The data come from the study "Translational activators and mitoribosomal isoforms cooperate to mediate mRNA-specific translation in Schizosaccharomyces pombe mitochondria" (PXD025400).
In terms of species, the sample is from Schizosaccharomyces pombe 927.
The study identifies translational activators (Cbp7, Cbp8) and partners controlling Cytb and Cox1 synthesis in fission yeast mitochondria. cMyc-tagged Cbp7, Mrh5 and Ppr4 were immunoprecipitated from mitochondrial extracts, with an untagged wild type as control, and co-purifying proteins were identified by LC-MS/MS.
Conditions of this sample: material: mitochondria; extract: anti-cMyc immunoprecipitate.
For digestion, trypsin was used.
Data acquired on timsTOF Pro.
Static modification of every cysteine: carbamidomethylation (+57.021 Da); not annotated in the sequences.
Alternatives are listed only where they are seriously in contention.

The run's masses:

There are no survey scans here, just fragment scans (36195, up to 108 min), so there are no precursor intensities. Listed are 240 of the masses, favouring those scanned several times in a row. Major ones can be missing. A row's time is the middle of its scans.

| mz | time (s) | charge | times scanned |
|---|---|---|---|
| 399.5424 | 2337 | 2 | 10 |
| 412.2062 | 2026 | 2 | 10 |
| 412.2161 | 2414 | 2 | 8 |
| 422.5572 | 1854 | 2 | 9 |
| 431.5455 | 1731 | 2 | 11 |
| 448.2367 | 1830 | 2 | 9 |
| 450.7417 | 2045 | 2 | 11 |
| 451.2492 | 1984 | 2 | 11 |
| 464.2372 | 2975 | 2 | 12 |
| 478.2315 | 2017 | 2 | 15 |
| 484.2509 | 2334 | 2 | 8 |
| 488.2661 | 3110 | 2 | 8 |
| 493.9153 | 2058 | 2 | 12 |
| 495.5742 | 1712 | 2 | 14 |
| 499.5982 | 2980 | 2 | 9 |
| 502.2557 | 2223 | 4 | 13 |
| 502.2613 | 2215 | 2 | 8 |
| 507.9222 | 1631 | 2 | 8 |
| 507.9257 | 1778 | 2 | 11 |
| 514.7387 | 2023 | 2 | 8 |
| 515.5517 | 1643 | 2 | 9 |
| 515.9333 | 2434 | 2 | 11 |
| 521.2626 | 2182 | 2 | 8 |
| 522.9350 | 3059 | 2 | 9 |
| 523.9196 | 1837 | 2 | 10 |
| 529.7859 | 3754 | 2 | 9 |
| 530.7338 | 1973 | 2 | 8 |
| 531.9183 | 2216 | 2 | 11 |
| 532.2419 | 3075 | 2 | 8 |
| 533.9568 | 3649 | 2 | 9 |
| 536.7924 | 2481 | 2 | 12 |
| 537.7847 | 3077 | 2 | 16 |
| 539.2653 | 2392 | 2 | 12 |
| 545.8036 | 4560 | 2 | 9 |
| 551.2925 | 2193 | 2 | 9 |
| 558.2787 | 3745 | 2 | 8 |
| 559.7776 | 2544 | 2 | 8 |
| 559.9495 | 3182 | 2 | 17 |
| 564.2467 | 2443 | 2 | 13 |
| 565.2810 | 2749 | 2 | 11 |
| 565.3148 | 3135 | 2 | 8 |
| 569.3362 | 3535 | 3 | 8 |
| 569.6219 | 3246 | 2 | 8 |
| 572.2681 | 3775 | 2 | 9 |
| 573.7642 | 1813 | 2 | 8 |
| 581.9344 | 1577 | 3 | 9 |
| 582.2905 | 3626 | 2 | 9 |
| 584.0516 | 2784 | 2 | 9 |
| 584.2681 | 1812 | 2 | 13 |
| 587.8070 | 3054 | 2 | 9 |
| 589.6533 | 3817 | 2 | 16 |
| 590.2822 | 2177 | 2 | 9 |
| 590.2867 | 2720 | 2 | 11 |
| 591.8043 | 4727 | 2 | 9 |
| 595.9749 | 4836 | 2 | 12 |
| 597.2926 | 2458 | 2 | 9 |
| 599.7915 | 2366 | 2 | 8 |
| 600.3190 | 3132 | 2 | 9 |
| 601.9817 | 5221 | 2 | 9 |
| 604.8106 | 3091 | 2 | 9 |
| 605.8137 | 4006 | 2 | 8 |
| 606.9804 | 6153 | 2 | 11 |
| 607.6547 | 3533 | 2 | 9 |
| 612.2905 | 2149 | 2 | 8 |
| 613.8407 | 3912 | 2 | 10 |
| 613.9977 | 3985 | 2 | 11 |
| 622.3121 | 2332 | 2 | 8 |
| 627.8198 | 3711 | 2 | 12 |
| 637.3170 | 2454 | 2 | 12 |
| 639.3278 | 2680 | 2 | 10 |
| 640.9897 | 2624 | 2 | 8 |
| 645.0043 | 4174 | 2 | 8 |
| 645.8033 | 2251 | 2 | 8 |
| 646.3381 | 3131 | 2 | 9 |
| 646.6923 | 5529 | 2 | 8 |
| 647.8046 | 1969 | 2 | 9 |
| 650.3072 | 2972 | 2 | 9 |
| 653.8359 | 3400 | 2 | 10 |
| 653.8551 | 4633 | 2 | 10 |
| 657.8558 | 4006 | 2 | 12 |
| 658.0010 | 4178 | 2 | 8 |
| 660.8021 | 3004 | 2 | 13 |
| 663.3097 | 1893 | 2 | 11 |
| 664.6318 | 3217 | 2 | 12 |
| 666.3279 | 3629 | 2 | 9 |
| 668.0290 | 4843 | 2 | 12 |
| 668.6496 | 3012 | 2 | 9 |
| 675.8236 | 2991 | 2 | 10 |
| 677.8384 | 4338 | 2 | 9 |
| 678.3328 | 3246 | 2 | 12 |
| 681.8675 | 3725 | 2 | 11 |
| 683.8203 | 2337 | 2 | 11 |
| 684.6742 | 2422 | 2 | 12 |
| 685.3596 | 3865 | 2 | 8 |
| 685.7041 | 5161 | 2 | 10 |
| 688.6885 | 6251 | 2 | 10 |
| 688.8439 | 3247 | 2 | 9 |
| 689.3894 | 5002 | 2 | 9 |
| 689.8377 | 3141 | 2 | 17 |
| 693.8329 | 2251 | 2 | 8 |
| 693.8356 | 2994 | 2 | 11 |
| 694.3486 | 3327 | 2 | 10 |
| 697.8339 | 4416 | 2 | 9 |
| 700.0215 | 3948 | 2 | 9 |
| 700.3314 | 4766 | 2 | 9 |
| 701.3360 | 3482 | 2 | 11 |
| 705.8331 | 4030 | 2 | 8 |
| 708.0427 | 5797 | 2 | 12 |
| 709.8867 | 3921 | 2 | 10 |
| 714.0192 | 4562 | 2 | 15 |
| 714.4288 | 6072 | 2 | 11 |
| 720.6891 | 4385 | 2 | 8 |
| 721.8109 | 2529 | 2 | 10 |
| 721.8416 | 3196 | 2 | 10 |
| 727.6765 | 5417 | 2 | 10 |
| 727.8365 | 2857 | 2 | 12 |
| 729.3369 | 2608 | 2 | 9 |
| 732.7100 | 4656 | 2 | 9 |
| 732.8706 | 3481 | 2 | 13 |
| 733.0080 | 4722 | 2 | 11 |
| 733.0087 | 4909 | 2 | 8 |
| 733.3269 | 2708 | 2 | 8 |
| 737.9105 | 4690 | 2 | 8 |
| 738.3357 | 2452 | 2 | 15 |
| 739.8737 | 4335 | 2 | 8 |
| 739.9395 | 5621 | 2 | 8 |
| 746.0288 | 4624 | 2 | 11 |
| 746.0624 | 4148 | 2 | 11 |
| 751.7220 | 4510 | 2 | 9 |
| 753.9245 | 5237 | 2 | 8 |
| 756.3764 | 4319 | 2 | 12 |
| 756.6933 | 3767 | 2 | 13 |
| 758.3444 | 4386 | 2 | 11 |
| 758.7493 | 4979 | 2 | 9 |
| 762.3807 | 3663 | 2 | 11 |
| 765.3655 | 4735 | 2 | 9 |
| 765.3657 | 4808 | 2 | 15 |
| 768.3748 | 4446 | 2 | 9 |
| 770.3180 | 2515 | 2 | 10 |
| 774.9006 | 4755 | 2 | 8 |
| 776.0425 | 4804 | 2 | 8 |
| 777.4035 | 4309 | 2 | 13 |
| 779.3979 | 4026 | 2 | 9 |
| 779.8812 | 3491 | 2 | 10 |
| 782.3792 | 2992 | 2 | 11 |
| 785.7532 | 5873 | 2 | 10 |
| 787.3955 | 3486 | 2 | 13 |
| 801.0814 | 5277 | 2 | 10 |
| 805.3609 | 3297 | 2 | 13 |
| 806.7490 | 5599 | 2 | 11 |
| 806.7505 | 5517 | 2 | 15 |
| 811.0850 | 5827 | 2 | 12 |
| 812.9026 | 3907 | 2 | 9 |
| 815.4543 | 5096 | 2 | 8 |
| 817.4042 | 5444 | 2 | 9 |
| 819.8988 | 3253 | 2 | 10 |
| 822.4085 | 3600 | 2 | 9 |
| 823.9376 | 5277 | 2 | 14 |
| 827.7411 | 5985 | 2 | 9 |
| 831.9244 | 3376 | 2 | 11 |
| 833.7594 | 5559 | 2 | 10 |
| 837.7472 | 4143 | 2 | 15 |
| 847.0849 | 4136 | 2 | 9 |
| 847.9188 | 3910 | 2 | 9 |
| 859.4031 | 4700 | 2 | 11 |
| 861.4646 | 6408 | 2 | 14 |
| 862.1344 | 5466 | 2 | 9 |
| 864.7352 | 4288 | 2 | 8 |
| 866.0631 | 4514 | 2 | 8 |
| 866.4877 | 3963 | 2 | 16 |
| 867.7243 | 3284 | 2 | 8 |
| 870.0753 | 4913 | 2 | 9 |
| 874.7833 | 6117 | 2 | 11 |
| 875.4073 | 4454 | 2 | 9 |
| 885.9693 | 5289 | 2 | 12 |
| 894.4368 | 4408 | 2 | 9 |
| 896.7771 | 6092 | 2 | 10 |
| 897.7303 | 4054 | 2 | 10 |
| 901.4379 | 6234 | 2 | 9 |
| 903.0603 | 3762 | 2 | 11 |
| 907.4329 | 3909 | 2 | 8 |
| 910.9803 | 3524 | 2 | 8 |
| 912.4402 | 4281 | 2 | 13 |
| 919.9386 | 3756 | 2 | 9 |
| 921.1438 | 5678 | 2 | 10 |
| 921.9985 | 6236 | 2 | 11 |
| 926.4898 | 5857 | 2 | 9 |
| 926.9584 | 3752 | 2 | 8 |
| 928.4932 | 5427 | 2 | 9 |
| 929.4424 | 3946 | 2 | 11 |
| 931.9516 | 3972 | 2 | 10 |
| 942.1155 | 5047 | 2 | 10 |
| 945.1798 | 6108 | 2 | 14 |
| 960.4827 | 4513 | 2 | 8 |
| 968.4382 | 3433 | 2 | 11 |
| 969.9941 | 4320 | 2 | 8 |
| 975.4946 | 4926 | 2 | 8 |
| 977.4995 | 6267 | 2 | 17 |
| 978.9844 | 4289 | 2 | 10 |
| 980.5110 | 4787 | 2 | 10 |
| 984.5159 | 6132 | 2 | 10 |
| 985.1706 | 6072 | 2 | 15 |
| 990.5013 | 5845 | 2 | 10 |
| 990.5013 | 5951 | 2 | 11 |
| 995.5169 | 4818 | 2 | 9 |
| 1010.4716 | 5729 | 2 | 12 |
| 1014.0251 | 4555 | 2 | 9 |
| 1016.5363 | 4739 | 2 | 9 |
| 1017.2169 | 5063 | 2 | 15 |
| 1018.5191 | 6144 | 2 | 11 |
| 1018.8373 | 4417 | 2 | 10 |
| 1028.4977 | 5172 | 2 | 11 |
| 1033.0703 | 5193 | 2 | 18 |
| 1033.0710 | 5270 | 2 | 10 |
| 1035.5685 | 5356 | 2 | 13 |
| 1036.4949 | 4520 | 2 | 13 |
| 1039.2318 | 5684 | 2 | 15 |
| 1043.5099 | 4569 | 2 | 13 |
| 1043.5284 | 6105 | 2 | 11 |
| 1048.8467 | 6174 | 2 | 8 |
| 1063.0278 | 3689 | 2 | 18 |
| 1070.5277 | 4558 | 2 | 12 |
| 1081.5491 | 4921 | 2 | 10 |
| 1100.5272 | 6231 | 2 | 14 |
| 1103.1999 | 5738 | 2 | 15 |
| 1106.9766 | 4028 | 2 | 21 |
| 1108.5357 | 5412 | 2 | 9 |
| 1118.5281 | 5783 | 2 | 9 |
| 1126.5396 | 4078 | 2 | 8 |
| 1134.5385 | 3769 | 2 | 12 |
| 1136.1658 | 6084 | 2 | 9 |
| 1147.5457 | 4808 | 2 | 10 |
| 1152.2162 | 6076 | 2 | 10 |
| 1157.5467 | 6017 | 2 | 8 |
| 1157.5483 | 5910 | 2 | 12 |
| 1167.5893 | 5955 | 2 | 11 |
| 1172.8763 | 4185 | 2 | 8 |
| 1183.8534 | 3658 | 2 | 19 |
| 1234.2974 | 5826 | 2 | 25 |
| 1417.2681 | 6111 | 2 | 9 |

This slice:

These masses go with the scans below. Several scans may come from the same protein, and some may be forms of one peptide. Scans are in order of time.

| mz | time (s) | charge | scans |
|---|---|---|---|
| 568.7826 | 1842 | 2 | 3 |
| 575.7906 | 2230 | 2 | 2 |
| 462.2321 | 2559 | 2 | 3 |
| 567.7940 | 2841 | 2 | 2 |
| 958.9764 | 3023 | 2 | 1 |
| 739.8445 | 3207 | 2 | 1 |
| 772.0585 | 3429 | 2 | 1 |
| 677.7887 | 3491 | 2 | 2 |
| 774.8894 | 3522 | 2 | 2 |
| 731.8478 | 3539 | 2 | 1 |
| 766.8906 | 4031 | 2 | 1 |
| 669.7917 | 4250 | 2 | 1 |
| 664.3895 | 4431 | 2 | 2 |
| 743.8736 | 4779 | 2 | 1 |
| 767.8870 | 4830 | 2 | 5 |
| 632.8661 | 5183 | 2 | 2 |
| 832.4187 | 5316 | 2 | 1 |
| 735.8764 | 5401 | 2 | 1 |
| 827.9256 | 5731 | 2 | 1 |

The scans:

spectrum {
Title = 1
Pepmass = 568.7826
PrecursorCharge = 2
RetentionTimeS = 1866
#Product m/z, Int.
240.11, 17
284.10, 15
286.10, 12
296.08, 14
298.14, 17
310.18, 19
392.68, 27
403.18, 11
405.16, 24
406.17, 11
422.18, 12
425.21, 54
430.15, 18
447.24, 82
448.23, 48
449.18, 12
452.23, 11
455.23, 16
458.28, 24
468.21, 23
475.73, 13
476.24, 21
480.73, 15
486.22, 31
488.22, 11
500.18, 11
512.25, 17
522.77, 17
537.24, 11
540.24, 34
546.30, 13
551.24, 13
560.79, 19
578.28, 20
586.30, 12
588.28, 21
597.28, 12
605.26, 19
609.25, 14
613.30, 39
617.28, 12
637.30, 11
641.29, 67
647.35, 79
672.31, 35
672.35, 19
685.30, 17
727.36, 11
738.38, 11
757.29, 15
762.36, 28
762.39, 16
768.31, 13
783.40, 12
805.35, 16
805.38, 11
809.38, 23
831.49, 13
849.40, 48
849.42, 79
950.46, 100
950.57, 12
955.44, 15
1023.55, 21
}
Putative IDs:
  SVTSDTVHYK (confidence 99%)
Source protein: Brefeldin A resistance protein (bfr1, P41820)
Peak assignments:
y8	950.46
y3	447.24
y5	647.35
y7 2+	425.21
y7	849.40
b7-H2O	672.31
y6	762.36
internal TSDT	405.16
b8-H2O	809.38
y2	310.18
y8 2+	475.73
y4	546.30
internal VTSD	403.18

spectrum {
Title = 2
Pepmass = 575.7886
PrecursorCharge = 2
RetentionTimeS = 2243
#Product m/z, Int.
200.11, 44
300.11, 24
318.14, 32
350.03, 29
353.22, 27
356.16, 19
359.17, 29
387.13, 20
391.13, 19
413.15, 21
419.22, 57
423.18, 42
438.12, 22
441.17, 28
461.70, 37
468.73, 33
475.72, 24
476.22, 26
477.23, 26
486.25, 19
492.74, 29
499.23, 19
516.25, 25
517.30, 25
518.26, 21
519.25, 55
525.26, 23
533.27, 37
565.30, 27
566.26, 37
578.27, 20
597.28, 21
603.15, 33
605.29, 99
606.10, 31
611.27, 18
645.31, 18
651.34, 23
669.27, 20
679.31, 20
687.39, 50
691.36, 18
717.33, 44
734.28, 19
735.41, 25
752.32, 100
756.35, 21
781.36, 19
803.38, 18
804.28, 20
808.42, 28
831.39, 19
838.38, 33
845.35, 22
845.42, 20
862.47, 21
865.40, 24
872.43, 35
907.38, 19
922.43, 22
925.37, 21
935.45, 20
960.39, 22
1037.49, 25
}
Putative IDs:
  LTALM[+15.9949]GESGAGK (confidence 98%)
Source protein: Brefeldin A resistance protein (bfr1, P41820)
Peak assignments:
y8	752.32
y7	605.29
y5	419.22
y11 2+	519.25
y10 2+	468.73
internal LM[+15.9949]G	318.14
y11	1037.49
y9	865.40

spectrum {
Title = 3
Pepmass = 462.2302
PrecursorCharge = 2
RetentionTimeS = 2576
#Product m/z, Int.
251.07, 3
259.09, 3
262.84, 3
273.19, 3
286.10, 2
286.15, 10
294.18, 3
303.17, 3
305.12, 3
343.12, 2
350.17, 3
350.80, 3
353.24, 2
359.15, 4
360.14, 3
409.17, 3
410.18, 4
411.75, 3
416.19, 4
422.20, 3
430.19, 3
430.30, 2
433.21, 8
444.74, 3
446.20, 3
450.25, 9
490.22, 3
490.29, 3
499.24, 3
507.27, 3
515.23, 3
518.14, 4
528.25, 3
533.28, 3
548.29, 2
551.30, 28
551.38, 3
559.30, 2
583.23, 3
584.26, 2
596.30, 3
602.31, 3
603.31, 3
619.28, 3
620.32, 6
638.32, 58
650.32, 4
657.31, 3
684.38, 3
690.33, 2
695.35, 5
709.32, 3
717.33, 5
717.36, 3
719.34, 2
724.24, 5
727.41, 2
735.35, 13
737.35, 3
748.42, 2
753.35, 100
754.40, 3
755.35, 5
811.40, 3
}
Putative IDs:
  GLDSTFQR (confidence 99%)
Source protein: Brefeldin A resistance protein (bfr1, P41820)
Peak assignments:
y6	753.35
y5	638.32
y4	551.30
y6-H2O	735.35
y2-NH3	286.15
y3	450.25
y3-NH3	433.21
y5-H2O	620.32
y4-H2O	533.28
y2	303.17

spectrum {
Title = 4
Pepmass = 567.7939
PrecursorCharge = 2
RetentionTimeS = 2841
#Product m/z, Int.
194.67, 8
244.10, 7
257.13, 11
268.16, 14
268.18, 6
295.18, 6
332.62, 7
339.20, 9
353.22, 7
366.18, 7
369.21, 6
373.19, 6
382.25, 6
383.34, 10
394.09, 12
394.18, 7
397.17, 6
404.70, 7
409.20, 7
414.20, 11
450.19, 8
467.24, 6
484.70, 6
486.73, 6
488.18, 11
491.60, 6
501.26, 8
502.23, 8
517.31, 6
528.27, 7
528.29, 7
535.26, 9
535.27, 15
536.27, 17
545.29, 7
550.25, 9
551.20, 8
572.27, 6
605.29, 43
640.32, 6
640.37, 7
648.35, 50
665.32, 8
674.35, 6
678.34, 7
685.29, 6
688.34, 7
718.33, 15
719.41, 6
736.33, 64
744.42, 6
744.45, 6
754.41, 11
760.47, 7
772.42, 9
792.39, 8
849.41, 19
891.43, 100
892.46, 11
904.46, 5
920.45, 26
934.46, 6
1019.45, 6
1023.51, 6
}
Relative to scan 2, the neutral mass is about 15.99 Da lighter. Shared peaks include scan 2's y7. Shifted by that mass: that scan's y8 to 736.33, y9 to 849.41.
Putative IDs:
  LTALMGESGAGK (confidence 90%)
Source protein: Brefeldin A resistance protein (bfr1, P41820)
Peak assignments:
y8	736.33
y7	605.29
y10	920.45
y9	849.41
y8-H2O	718.33
b3-H2O	268.16
internal ALMG	373.19

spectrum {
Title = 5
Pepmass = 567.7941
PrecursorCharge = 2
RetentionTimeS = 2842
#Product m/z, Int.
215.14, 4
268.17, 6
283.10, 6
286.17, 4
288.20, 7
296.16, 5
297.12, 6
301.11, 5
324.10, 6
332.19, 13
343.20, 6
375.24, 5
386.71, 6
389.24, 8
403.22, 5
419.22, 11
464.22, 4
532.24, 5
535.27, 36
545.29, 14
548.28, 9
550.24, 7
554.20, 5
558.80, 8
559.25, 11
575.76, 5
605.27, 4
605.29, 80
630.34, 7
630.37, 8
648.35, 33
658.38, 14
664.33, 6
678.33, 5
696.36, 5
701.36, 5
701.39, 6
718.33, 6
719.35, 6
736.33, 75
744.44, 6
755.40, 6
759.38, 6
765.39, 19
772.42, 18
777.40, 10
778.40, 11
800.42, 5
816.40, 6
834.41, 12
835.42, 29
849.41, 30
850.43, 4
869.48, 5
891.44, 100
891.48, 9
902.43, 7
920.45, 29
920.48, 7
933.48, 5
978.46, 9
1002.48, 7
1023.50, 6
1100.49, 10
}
Same precursor as scan 4 and at about the same time. The peaks in common include scan 4's y7, y8, y9 and y10.
Putative IDs:
  LTALMGESGAGK (confidence 99%)
Source protein: Brefeldin A resistance protein (bfr1, P41820)
Peak assignments:
y7	605.29
y8	736.33
y9	849.41
y10	920.45
y4	332.19
y5	419.22
parent-H2O 2+	558.80
y10-H2O	902.43
y8-H2O	718.33
b3-H2O	268.17
b3	286.17
Looks chimeric with: DQGGELCSLR (2+, m/z 567.76): y2 288.20, b3 301.11, y4 535.27, y5 648.35, y7 834.41, y8 891.44

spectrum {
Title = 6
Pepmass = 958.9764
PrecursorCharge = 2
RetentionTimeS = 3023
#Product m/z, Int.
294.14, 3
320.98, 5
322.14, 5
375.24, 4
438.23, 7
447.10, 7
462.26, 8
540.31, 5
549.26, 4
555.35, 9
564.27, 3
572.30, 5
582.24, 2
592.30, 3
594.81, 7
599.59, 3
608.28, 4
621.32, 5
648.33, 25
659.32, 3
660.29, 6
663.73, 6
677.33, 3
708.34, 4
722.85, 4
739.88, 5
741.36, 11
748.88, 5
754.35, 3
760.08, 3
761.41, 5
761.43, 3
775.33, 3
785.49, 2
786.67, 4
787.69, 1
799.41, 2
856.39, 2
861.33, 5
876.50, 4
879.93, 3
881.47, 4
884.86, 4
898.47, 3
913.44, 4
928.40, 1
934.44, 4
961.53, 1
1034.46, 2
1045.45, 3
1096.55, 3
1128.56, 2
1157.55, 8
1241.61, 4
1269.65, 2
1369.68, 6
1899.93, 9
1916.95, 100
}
Putative IDs:
  TGYVQQQDVHIGESTVR (confidence 99%)
Source protein: Brefeldin A resistance protein (bfr1, P41820)
Peak assignments:
parent	1916.95
y6	648.33
y4	462.26
b6-NH3	660.29
y13-H2O 2+	739.88
b3	322.14
y13 2+	748.88
y7	761.41
y3	375.24
b5	549.26
a11	1241.61
a3	294.14
b6	677.33
y15 2+	879.93
b6-H2O	659.32
y8	898.47
b11	1269.65

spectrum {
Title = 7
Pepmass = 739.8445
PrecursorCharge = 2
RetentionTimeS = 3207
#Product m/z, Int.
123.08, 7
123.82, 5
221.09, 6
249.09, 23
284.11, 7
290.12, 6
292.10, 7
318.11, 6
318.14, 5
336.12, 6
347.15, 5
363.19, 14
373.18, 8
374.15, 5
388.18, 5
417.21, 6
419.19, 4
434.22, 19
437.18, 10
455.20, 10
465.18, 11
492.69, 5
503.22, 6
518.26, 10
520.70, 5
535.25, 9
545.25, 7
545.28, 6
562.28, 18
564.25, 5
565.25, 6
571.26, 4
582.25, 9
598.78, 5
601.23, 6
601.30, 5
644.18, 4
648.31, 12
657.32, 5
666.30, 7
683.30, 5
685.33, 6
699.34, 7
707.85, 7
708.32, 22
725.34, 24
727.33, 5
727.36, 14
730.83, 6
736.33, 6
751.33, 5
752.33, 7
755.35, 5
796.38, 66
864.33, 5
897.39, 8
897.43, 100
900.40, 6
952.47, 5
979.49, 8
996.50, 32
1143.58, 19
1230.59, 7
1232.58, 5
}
Putative IDs:
  M[+15.9949]TSFVTAYQASEK (confidence 99%)
Source protein: Brefeldin A resistance protein (bfr1, P41820)
Peak assignments:
y8	897.43
y7	796.38
y9	996.50
y6	725.34
b2	249.09
y6-NH3	708.32
y10	1143.58
y4	434.22
y5	562.28
y3	363.19
b4-H2O	465.18
b5	582.25
y9-NH3	979.49
y5-NH3	545.25
y11	1230.59
parent-H2O 2+	730.83
b3-H2O	318.11
b7-H2O	736.33
b3	336.12
b5-H2O	564.25
y12-H2O 2+	657.32
b6	683.30
b4-CH4SO	419.19

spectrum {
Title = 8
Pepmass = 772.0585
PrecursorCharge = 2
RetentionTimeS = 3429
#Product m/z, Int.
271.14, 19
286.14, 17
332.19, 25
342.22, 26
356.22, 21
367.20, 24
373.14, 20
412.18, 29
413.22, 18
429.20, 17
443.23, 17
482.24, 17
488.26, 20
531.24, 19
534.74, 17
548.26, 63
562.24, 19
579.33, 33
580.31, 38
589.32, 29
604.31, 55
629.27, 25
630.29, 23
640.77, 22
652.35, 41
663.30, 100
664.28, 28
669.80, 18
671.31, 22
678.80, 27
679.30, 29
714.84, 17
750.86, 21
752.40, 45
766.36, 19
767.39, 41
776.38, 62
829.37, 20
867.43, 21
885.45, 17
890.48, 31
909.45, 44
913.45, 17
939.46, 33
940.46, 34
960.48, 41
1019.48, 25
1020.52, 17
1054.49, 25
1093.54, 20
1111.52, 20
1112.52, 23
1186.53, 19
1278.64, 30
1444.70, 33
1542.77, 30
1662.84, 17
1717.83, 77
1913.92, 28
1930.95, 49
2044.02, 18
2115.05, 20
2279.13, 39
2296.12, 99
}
Putative IDs: no confident match

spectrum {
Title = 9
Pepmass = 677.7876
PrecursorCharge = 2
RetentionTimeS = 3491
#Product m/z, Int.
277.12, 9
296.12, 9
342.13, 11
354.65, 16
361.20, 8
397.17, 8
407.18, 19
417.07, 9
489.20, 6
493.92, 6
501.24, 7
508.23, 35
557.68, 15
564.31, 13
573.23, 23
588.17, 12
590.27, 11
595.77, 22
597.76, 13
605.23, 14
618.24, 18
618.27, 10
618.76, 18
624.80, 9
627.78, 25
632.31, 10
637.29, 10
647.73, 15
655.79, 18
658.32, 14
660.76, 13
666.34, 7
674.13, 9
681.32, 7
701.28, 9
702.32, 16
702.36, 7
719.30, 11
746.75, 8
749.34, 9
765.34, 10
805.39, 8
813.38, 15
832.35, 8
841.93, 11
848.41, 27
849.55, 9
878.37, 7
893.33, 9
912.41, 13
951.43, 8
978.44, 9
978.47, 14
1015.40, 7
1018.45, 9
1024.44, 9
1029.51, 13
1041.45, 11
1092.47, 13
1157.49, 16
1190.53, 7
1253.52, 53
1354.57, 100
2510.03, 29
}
Putative IDs:
  TPDEFEQM[+15.9949]WR (confidence 99%)
Source protein: Brefeldin A resistance protein (bfr1, P41820)
Peak assignments:
parent	1354.57
y9	1253.52
y3	508.23
y6-CH4SO	848.41
internal PDEFE	618.24
y9-NH3 2+	618.76
y6	912.41
y8-CH4SO	1092.47
b6	719.30
internal PDE	342.13
y7	1041.45
y9-H2O 2+	618.27
y5	765.34
b3-H2O	296.12
b6-H2O	701.28
y2	361.20
internal PDEF	489.20

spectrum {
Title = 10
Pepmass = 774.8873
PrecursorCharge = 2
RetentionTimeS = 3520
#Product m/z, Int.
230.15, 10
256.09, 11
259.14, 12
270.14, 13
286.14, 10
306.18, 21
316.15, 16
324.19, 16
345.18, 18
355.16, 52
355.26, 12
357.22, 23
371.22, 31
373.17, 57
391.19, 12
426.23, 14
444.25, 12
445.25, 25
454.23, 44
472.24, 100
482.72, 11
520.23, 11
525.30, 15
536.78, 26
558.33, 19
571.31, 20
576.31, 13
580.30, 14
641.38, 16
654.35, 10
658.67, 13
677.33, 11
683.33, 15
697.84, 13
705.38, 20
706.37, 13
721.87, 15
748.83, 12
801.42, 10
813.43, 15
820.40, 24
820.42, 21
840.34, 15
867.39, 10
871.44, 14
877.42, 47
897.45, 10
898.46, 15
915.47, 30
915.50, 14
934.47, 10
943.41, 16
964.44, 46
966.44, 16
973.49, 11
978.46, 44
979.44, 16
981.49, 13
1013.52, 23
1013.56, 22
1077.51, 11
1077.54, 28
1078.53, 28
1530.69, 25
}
Putative IDs:
  VDTGVVTGDM[+15.9949]LVNGR (confidence 99%)
Source protein: Brefeldin A resistance protein (bfr1, P41820)
Peak assignments:
b5	472.24
b4	373.17
b4-H2O	355.16
y8	877.42
b5-H2O	454.23
y9	978.46
y10	1077.54
y4	445.25
y7	820.40
b6	571.31
y6	705.38
y5	558.33
a4	345.18
b3	316.15
a5	444.25
b7-H2O	654.35

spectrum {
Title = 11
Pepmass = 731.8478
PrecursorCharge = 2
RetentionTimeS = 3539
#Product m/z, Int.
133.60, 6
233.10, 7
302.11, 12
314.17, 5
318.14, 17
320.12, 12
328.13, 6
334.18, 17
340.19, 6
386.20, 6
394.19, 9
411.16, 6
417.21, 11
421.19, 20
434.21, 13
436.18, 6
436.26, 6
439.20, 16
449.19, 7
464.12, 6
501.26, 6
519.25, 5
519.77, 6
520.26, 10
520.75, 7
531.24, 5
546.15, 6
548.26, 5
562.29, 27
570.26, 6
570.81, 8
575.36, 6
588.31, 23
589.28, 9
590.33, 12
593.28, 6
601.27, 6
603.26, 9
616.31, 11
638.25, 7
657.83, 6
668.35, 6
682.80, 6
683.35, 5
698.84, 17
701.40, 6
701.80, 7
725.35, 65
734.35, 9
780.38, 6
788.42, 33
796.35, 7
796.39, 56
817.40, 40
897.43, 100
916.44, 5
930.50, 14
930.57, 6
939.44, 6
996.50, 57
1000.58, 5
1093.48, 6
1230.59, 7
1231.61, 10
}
Compared with scan 7, the neutral mass is about 15.99 Da lighter. Shared peaks include scan 7's y5, y6, y7, y8 and y9. Shifted by that mass: that scan's b2 to 233.10.
Putative IDs:
  MTSFVTAYQASEK (confidence 99%)
Source protein: Brefeldin A resistance protein (bfr1, P41820)
Peak assignments:
y8	897.43
y6	725.35
y9	996.50
y7	796.39
y5	562.29
internal SFV	334.18
b3-H2O	302.11
b2	233.10
b4-H2O	449.19
b5-H2O	548.26

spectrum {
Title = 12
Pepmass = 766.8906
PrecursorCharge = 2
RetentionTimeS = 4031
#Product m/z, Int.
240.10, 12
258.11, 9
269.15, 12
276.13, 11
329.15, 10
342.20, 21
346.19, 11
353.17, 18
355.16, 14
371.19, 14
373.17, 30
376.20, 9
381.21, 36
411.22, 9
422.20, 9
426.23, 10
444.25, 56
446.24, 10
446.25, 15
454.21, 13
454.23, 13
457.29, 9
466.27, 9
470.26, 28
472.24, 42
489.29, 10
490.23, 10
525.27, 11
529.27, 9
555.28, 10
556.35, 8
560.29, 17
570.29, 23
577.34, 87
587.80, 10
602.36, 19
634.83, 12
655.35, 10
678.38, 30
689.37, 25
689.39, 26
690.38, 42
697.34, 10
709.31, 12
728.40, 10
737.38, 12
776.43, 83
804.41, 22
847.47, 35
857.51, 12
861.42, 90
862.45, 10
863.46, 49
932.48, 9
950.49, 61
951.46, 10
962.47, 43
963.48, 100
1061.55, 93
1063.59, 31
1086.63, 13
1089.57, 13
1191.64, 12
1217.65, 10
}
Against scan 10, this peptide measures about 15.99 Da lighter. The peaks in common include scan 10's b4 and b5. Shifted by that mass: that scan's y6 to 689.37, y7 to 804.41, y8 to 861.42, y9 to 962.47, y10 to 1061.55.
Putative IDs:
  VDTGVVTGDMLVNGR (confidence 99%)
Source protein: Brefeldin A resistance protein (bfr1, P41820)
Peak assignments:
y10	1061.55
y8	861.42
a5	444.25
y9	962.47
b5	472.24
b4	373.17
y6	689.37
y7	804.41
b4-H2O	355.16
b5-H2O	454.23
y3	346.19
y12	1217.65
Looks chimeric with: VLEQLSGQTPVFSK (2+, m/z 766.92): b3 342.20, y3 381.21, b4 470.26, y5 577.34, y6 678.38, y8 863.46, y9 950.49, y11 1191.64

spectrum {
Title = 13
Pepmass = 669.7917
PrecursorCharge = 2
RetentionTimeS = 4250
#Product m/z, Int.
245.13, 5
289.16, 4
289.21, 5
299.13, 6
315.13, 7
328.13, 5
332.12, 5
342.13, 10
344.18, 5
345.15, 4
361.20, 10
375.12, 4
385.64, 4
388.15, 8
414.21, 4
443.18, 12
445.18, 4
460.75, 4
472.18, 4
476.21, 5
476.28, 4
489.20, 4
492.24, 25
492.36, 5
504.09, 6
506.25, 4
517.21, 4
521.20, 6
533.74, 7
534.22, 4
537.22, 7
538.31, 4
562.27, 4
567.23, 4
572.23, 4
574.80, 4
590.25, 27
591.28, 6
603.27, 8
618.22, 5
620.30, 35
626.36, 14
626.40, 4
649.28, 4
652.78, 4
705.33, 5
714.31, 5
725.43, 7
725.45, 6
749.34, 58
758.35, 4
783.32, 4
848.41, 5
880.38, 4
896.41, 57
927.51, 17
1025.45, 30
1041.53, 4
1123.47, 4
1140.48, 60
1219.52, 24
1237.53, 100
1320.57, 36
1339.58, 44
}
Against scan 9, this peptide measures about 15.99 Da lighter. Recurring here: scan 9's y2. Moved by the same mass: scan 9's y3 to 492.24, y5 to 749.34, y6 to 896.41, y7 to 1025.45, y9 to 1237.53.
Putative IDs:
  TPDEFEQMWR (confidence 99%)
Source protein: Brefeldin A resistance protein (bfr1, P41820)
Peak assignments:
y9	1237.53
y8	1140.48
y5	749.34
y6	896.41
y4	620.30
y7	1025.45
b5	590.25
y3	492.24
y9-H2O	1219.52
b4	443.18
y2	361.20
y4-NH3	603.27
internal PDEF	489.20
internal EFEQ	534.22
b5-H2O	572.23

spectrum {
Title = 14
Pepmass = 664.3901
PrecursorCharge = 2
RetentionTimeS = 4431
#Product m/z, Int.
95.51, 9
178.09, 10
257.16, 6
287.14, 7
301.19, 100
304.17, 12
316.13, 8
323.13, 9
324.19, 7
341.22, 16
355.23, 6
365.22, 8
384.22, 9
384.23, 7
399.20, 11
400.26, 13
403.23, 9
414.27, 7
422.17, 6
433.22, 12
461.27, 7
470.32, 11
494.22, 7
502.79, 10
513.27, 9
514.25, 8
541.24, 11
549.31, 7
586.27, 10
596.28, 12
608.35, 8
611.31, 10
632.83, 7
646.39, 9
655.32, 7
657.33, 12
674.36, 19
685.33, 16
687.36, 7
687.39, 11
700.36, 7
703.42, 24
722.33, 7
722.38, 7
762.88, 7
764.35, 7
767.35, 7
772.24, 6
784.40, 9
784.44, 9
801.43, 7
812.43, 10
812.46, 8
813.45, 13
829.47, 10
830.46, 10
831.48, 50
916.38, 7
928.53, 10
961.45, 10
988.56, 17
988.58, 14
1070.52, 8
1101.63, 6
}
Putative IDs:
  LLNGVQGFVVPGK (confidence 99%)
Source protein: Brefeldin A resistance protein (bfr1, P41820)
Peak assignments:
y3	301.19
y8	831.48
y7	703.42
b3	341.22
y4	400.26
internal GFV	304.17
b9	928.53
b8-NH3	812.43
b8	829.47
internal GFVV	403.23
y6	646.39
b3-NH3	324.19

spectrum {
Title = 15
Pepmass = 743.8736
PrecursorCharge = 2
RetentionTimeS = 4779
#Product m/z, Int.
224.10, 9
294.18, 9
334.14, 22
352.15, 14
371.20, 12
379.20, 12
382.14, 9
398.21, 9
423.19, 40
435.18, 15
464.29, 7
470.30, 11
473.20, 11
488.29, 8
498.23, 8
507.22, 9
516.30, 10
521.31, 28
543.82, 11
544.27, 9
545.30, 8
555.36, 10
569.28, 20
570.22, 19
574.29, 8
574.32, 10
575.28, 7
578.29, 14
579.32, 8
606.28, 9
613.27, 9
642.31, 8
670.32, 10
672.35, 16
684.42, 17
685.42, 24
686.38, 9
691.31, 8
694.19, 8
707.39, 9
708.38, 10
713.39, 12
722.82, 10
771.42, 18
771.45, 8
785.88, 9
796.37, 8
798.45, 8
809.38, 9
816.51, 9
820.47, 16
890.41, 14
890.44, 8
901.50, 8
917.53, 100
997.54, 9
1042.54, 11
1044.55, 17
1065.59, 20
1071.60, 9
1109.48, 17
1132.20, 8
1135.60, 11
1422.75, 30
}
Putative IDs:
  STYAM[+15.9949]PLWFQVK (confidence 99%)
Source protein: Brefeldin A resistance protein (bfr1, P41820)
Peak assignments:
y7	917.53
b4	423.19
y4	521.31
b3-H2O	334.14
b5	570.22
y6	820.47
internal PLWFQ	672.35
b3	352.15
y9	1135.60
internal YAM[+15.9949]	382.14
y9-CH4SO	1071.60
y5	707.39

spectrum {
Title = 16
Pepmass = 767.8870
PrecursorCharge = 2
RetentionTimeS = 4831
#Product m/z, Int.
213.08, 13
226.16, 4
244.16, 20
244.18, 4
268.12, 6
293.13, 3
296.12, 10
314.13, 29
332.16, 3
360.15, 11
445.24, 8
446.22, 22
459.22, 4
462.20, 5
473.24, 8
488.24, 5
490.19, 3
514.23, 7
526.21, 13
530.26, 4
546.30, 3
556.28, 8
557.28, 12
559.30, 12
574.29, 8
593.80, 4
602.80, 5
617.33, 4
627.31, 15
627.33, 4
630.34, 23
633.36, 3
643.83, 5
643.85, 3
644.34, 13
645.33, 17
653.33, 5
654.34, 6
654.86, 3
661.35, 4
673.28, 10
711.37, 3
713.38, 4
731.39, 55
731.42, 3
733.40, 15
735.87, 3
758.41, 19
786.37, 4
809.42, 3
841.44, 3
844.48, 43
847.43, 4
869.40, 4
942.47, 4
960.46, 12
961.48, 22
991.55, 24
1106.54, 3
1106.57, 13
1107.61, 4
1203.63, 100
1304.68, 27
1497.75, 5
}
Putative IDs:
  ETTPDFLTAISDPK (confidence 99%)
Source protein: Brefeldin A resistance protein (bfr1, P41820)
Peak assignments:
y11	1203.63
y7	731.39
y8	844.48
b3-H2O	314.13
y12	1304.68
y9	991.55
y6	630.34
y4	446.22
y2	244.16
internal PDFLTA	645.33
b5-H2O	526.21
b2-H2O	213.08
y10	1106.57
y5	559.30
internal PDF	360.15
b6-H2O	673.28
internal PDFL	473.24
internal PDFLT	574.29
y12-H2O 2+	643.83
y7-H2O	713.38
b7-H2O	786.37
y11-NH3 2+	593.80

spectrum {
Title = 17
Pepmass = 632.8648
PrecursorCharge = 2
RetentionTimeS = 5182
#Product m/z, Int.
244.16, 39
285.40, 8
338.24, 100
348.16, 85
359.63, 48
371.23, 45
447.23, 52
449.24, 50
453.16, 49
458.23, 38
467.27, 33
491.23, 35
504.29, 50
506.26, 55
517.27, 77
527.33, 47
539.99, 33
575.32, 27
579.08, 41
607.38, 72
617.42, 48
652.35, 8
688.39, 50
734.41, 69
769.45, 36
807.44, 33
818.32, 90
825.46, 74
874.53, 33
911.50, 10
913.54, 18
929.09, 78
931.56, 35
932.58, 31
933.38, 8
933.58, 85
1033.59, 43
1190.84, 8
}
Putative IDs: none found

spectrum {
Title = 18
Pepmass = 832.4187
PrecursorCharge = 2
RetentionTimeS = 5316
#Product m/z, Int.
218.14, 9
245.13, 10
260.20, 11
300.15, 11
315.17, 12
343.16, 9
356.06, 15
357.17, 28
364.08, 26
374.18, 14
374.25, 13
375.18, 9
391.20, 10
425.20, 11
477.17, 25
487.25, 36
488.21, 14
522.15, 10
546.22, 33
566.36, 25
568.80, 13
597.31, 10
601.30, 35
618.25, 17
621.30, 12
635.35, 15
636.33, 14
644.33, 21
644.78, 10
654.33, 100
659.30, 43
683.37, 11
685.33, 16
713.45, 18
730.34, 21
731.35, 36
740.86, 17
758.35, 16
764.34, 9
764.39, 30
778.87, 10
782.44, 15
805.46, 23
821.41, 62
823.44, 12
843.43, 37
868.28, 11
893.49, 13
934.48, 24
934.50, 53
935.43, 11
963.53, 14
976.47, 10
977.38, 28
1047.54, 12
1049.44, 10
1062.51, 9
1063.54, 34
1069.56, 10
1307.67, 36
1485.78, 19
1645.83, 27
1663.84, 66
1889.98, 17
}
Putative IDs:
  LAGDPFELGENFNLK (confidence 90%)
Source protein: Brefeldin A resistance protein (bfr1, P41820)
Peak assignments:
y11 2+	654.33
parent	1663.84
y7	821.41
y8	934.50
b8	843.43
internal PFEL	487.25
y13-H2O 2+	731.35
y11	1307.67
b6	601.30
y9	1063.54
y6	764.39
b4	357.17
b7	730.34
y5	635.35

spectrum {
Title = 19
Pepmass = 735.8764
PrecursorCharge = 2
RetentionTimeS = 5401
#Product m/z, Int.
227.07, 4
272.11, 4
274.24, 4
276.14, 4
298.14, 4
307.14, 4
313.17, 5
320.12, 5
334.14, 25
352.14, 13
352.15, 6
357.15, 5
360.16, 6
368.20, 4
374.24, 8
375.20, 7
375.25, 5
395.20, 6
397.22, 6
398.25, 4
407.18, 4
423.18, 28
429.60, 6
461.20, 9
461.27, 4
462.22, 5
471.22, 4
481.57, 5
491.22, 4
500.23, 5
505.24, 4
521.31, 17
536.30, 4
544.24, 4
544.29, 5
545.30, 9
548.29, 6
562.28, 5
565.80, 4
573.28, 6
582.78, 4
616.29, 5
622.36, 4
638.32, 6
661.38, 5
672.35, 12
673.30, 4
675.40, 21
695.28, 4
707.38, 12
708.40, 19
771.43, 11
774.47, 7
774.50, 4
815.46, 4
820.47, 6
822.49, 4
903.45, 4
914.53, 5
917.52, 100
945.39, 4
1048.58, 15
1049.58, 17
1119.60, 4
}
Compared with scan 15, this peptide measures about 15.99 Da lighter. Shared peaks include scan 15's b3, b4, y4, y5, y6 and y7. Shifted by that mass: that scan's y9 to 1119.60.
Putative IDs:
  STYAMPLWFQVK (confidence 99%)
Source protein: Brefeldin A resistance protein (bfr1, P41820)
Peak assignments:
y7	917.52
b4	423.18
b3-H2O	334.14
y8 isotope	1049.58
y4	521.31
y8	1048.58
y5	707.38
internal PLWFQ	672.35
y3	374.24
internal FQV	375.20
internal PLW	397.22
y6	820.47
b3	352.15
internal PLWF	544.29
y9	1119.60

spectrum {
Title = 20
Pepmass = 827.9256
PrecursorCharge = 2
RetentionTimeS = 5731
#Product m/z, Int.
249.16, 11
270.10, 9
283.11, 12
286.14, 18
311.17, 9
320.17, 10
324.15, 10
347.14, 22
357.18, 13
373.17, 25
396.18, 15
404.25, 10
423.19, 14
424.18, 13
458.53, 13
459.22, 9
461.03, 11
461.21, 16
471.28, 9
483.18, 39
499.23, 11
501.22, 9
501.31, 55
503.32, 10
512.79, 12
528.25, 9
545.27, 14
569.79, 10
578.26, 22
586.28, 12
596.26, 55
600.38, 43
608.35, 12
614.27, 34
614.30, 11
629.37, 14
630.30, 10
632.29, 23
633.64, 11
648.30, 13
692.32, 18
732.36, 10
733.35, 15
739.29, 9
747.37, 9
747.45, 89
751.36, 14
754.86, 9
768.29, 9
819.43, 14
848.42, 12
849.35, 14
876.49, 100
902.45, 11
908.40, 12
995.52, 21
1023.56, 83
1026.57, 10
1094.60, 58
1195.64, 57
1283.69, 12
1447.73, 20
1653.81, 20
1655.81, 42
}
Putative IDs:
  GLDSSTAFEFVNVLR (confidence 99%)
Source protein: Brefeldin A resistance protein (bfr1, P41820)
Peak assignments:
y7	876.49
y6	747.45
y8	1023.56
y9	1094.60
y10	1195.64
y4	501.31
y5	600.38
b7-H2O	614.27
b4	373.17
b7	632.29
b3	286.14
parent-NH3 2+	819.43
b9	908.40

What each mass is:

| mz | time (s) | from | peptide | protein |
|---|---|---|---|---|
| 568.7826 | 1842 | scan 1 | SVTSDTVHYK | bfr1 |
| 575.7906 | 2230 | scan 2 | LTALM[+15.9949]GESGAGK | bfr1 |
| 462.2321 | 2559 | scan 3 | GLDSTFQR | bfr1 |
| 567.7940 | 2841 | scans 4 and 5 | LTALMGESGAGK | bfr1 |
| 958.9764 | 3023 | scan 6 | TGYVQQQDVHIGESTVR | bfr1 |
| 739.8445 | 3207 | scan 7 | M[+15.9949]TSFVTAYQASEK | bfr1 |
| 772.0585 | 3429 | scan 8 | not assigned | - |
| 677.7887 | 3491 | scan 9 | TPDEFEQM[+15.9949]WR | bfr1 |
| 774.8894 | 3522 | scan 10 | VDTGVVTGDM[+15.9949]LVNGR | bfr1 |
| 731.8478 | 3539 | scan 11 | MTSFVTAYQASEK | bfr1 |
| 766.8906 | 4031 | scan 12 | VDTGVVTGDMLVNGR | bfr1 |
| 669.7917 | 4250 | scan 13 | TPDEFEQMWR | bfr1 |
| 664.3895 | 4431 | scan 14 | LLNGVQGFVVPGK | bfr1 |
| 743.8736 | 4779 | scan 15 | STYAM[+15.9949]PLWFQVK | bfr1 |
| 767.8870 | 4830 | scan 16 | ETTPDFLTAISDPK | bfr1 |
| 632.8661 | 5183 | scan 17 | not assigned | - |
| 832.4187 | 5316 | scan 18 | LAGDPFELGENFNLK | bfr1 |
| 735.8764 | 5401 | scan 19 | STYAMPLWFQVK | bfr1 |
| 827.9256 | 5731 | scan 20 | GLDSSTAFEFVNVLR | bfr1 |

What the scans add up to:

- Scans 1, 2, 3, 4, 5, 6, 7, 9, 10, 11, 12, 13, 14, 15, 16, 18, 19 and 20: 12 peptides of Brefeldin A resistance protein (bfr1, P41820). These scans cover residues 99-113, 206-215, 338-352, 360-372, 412-425, 440-449, 900-924, 935-957, 959-975 and 1193-1204 of its 1530 residues.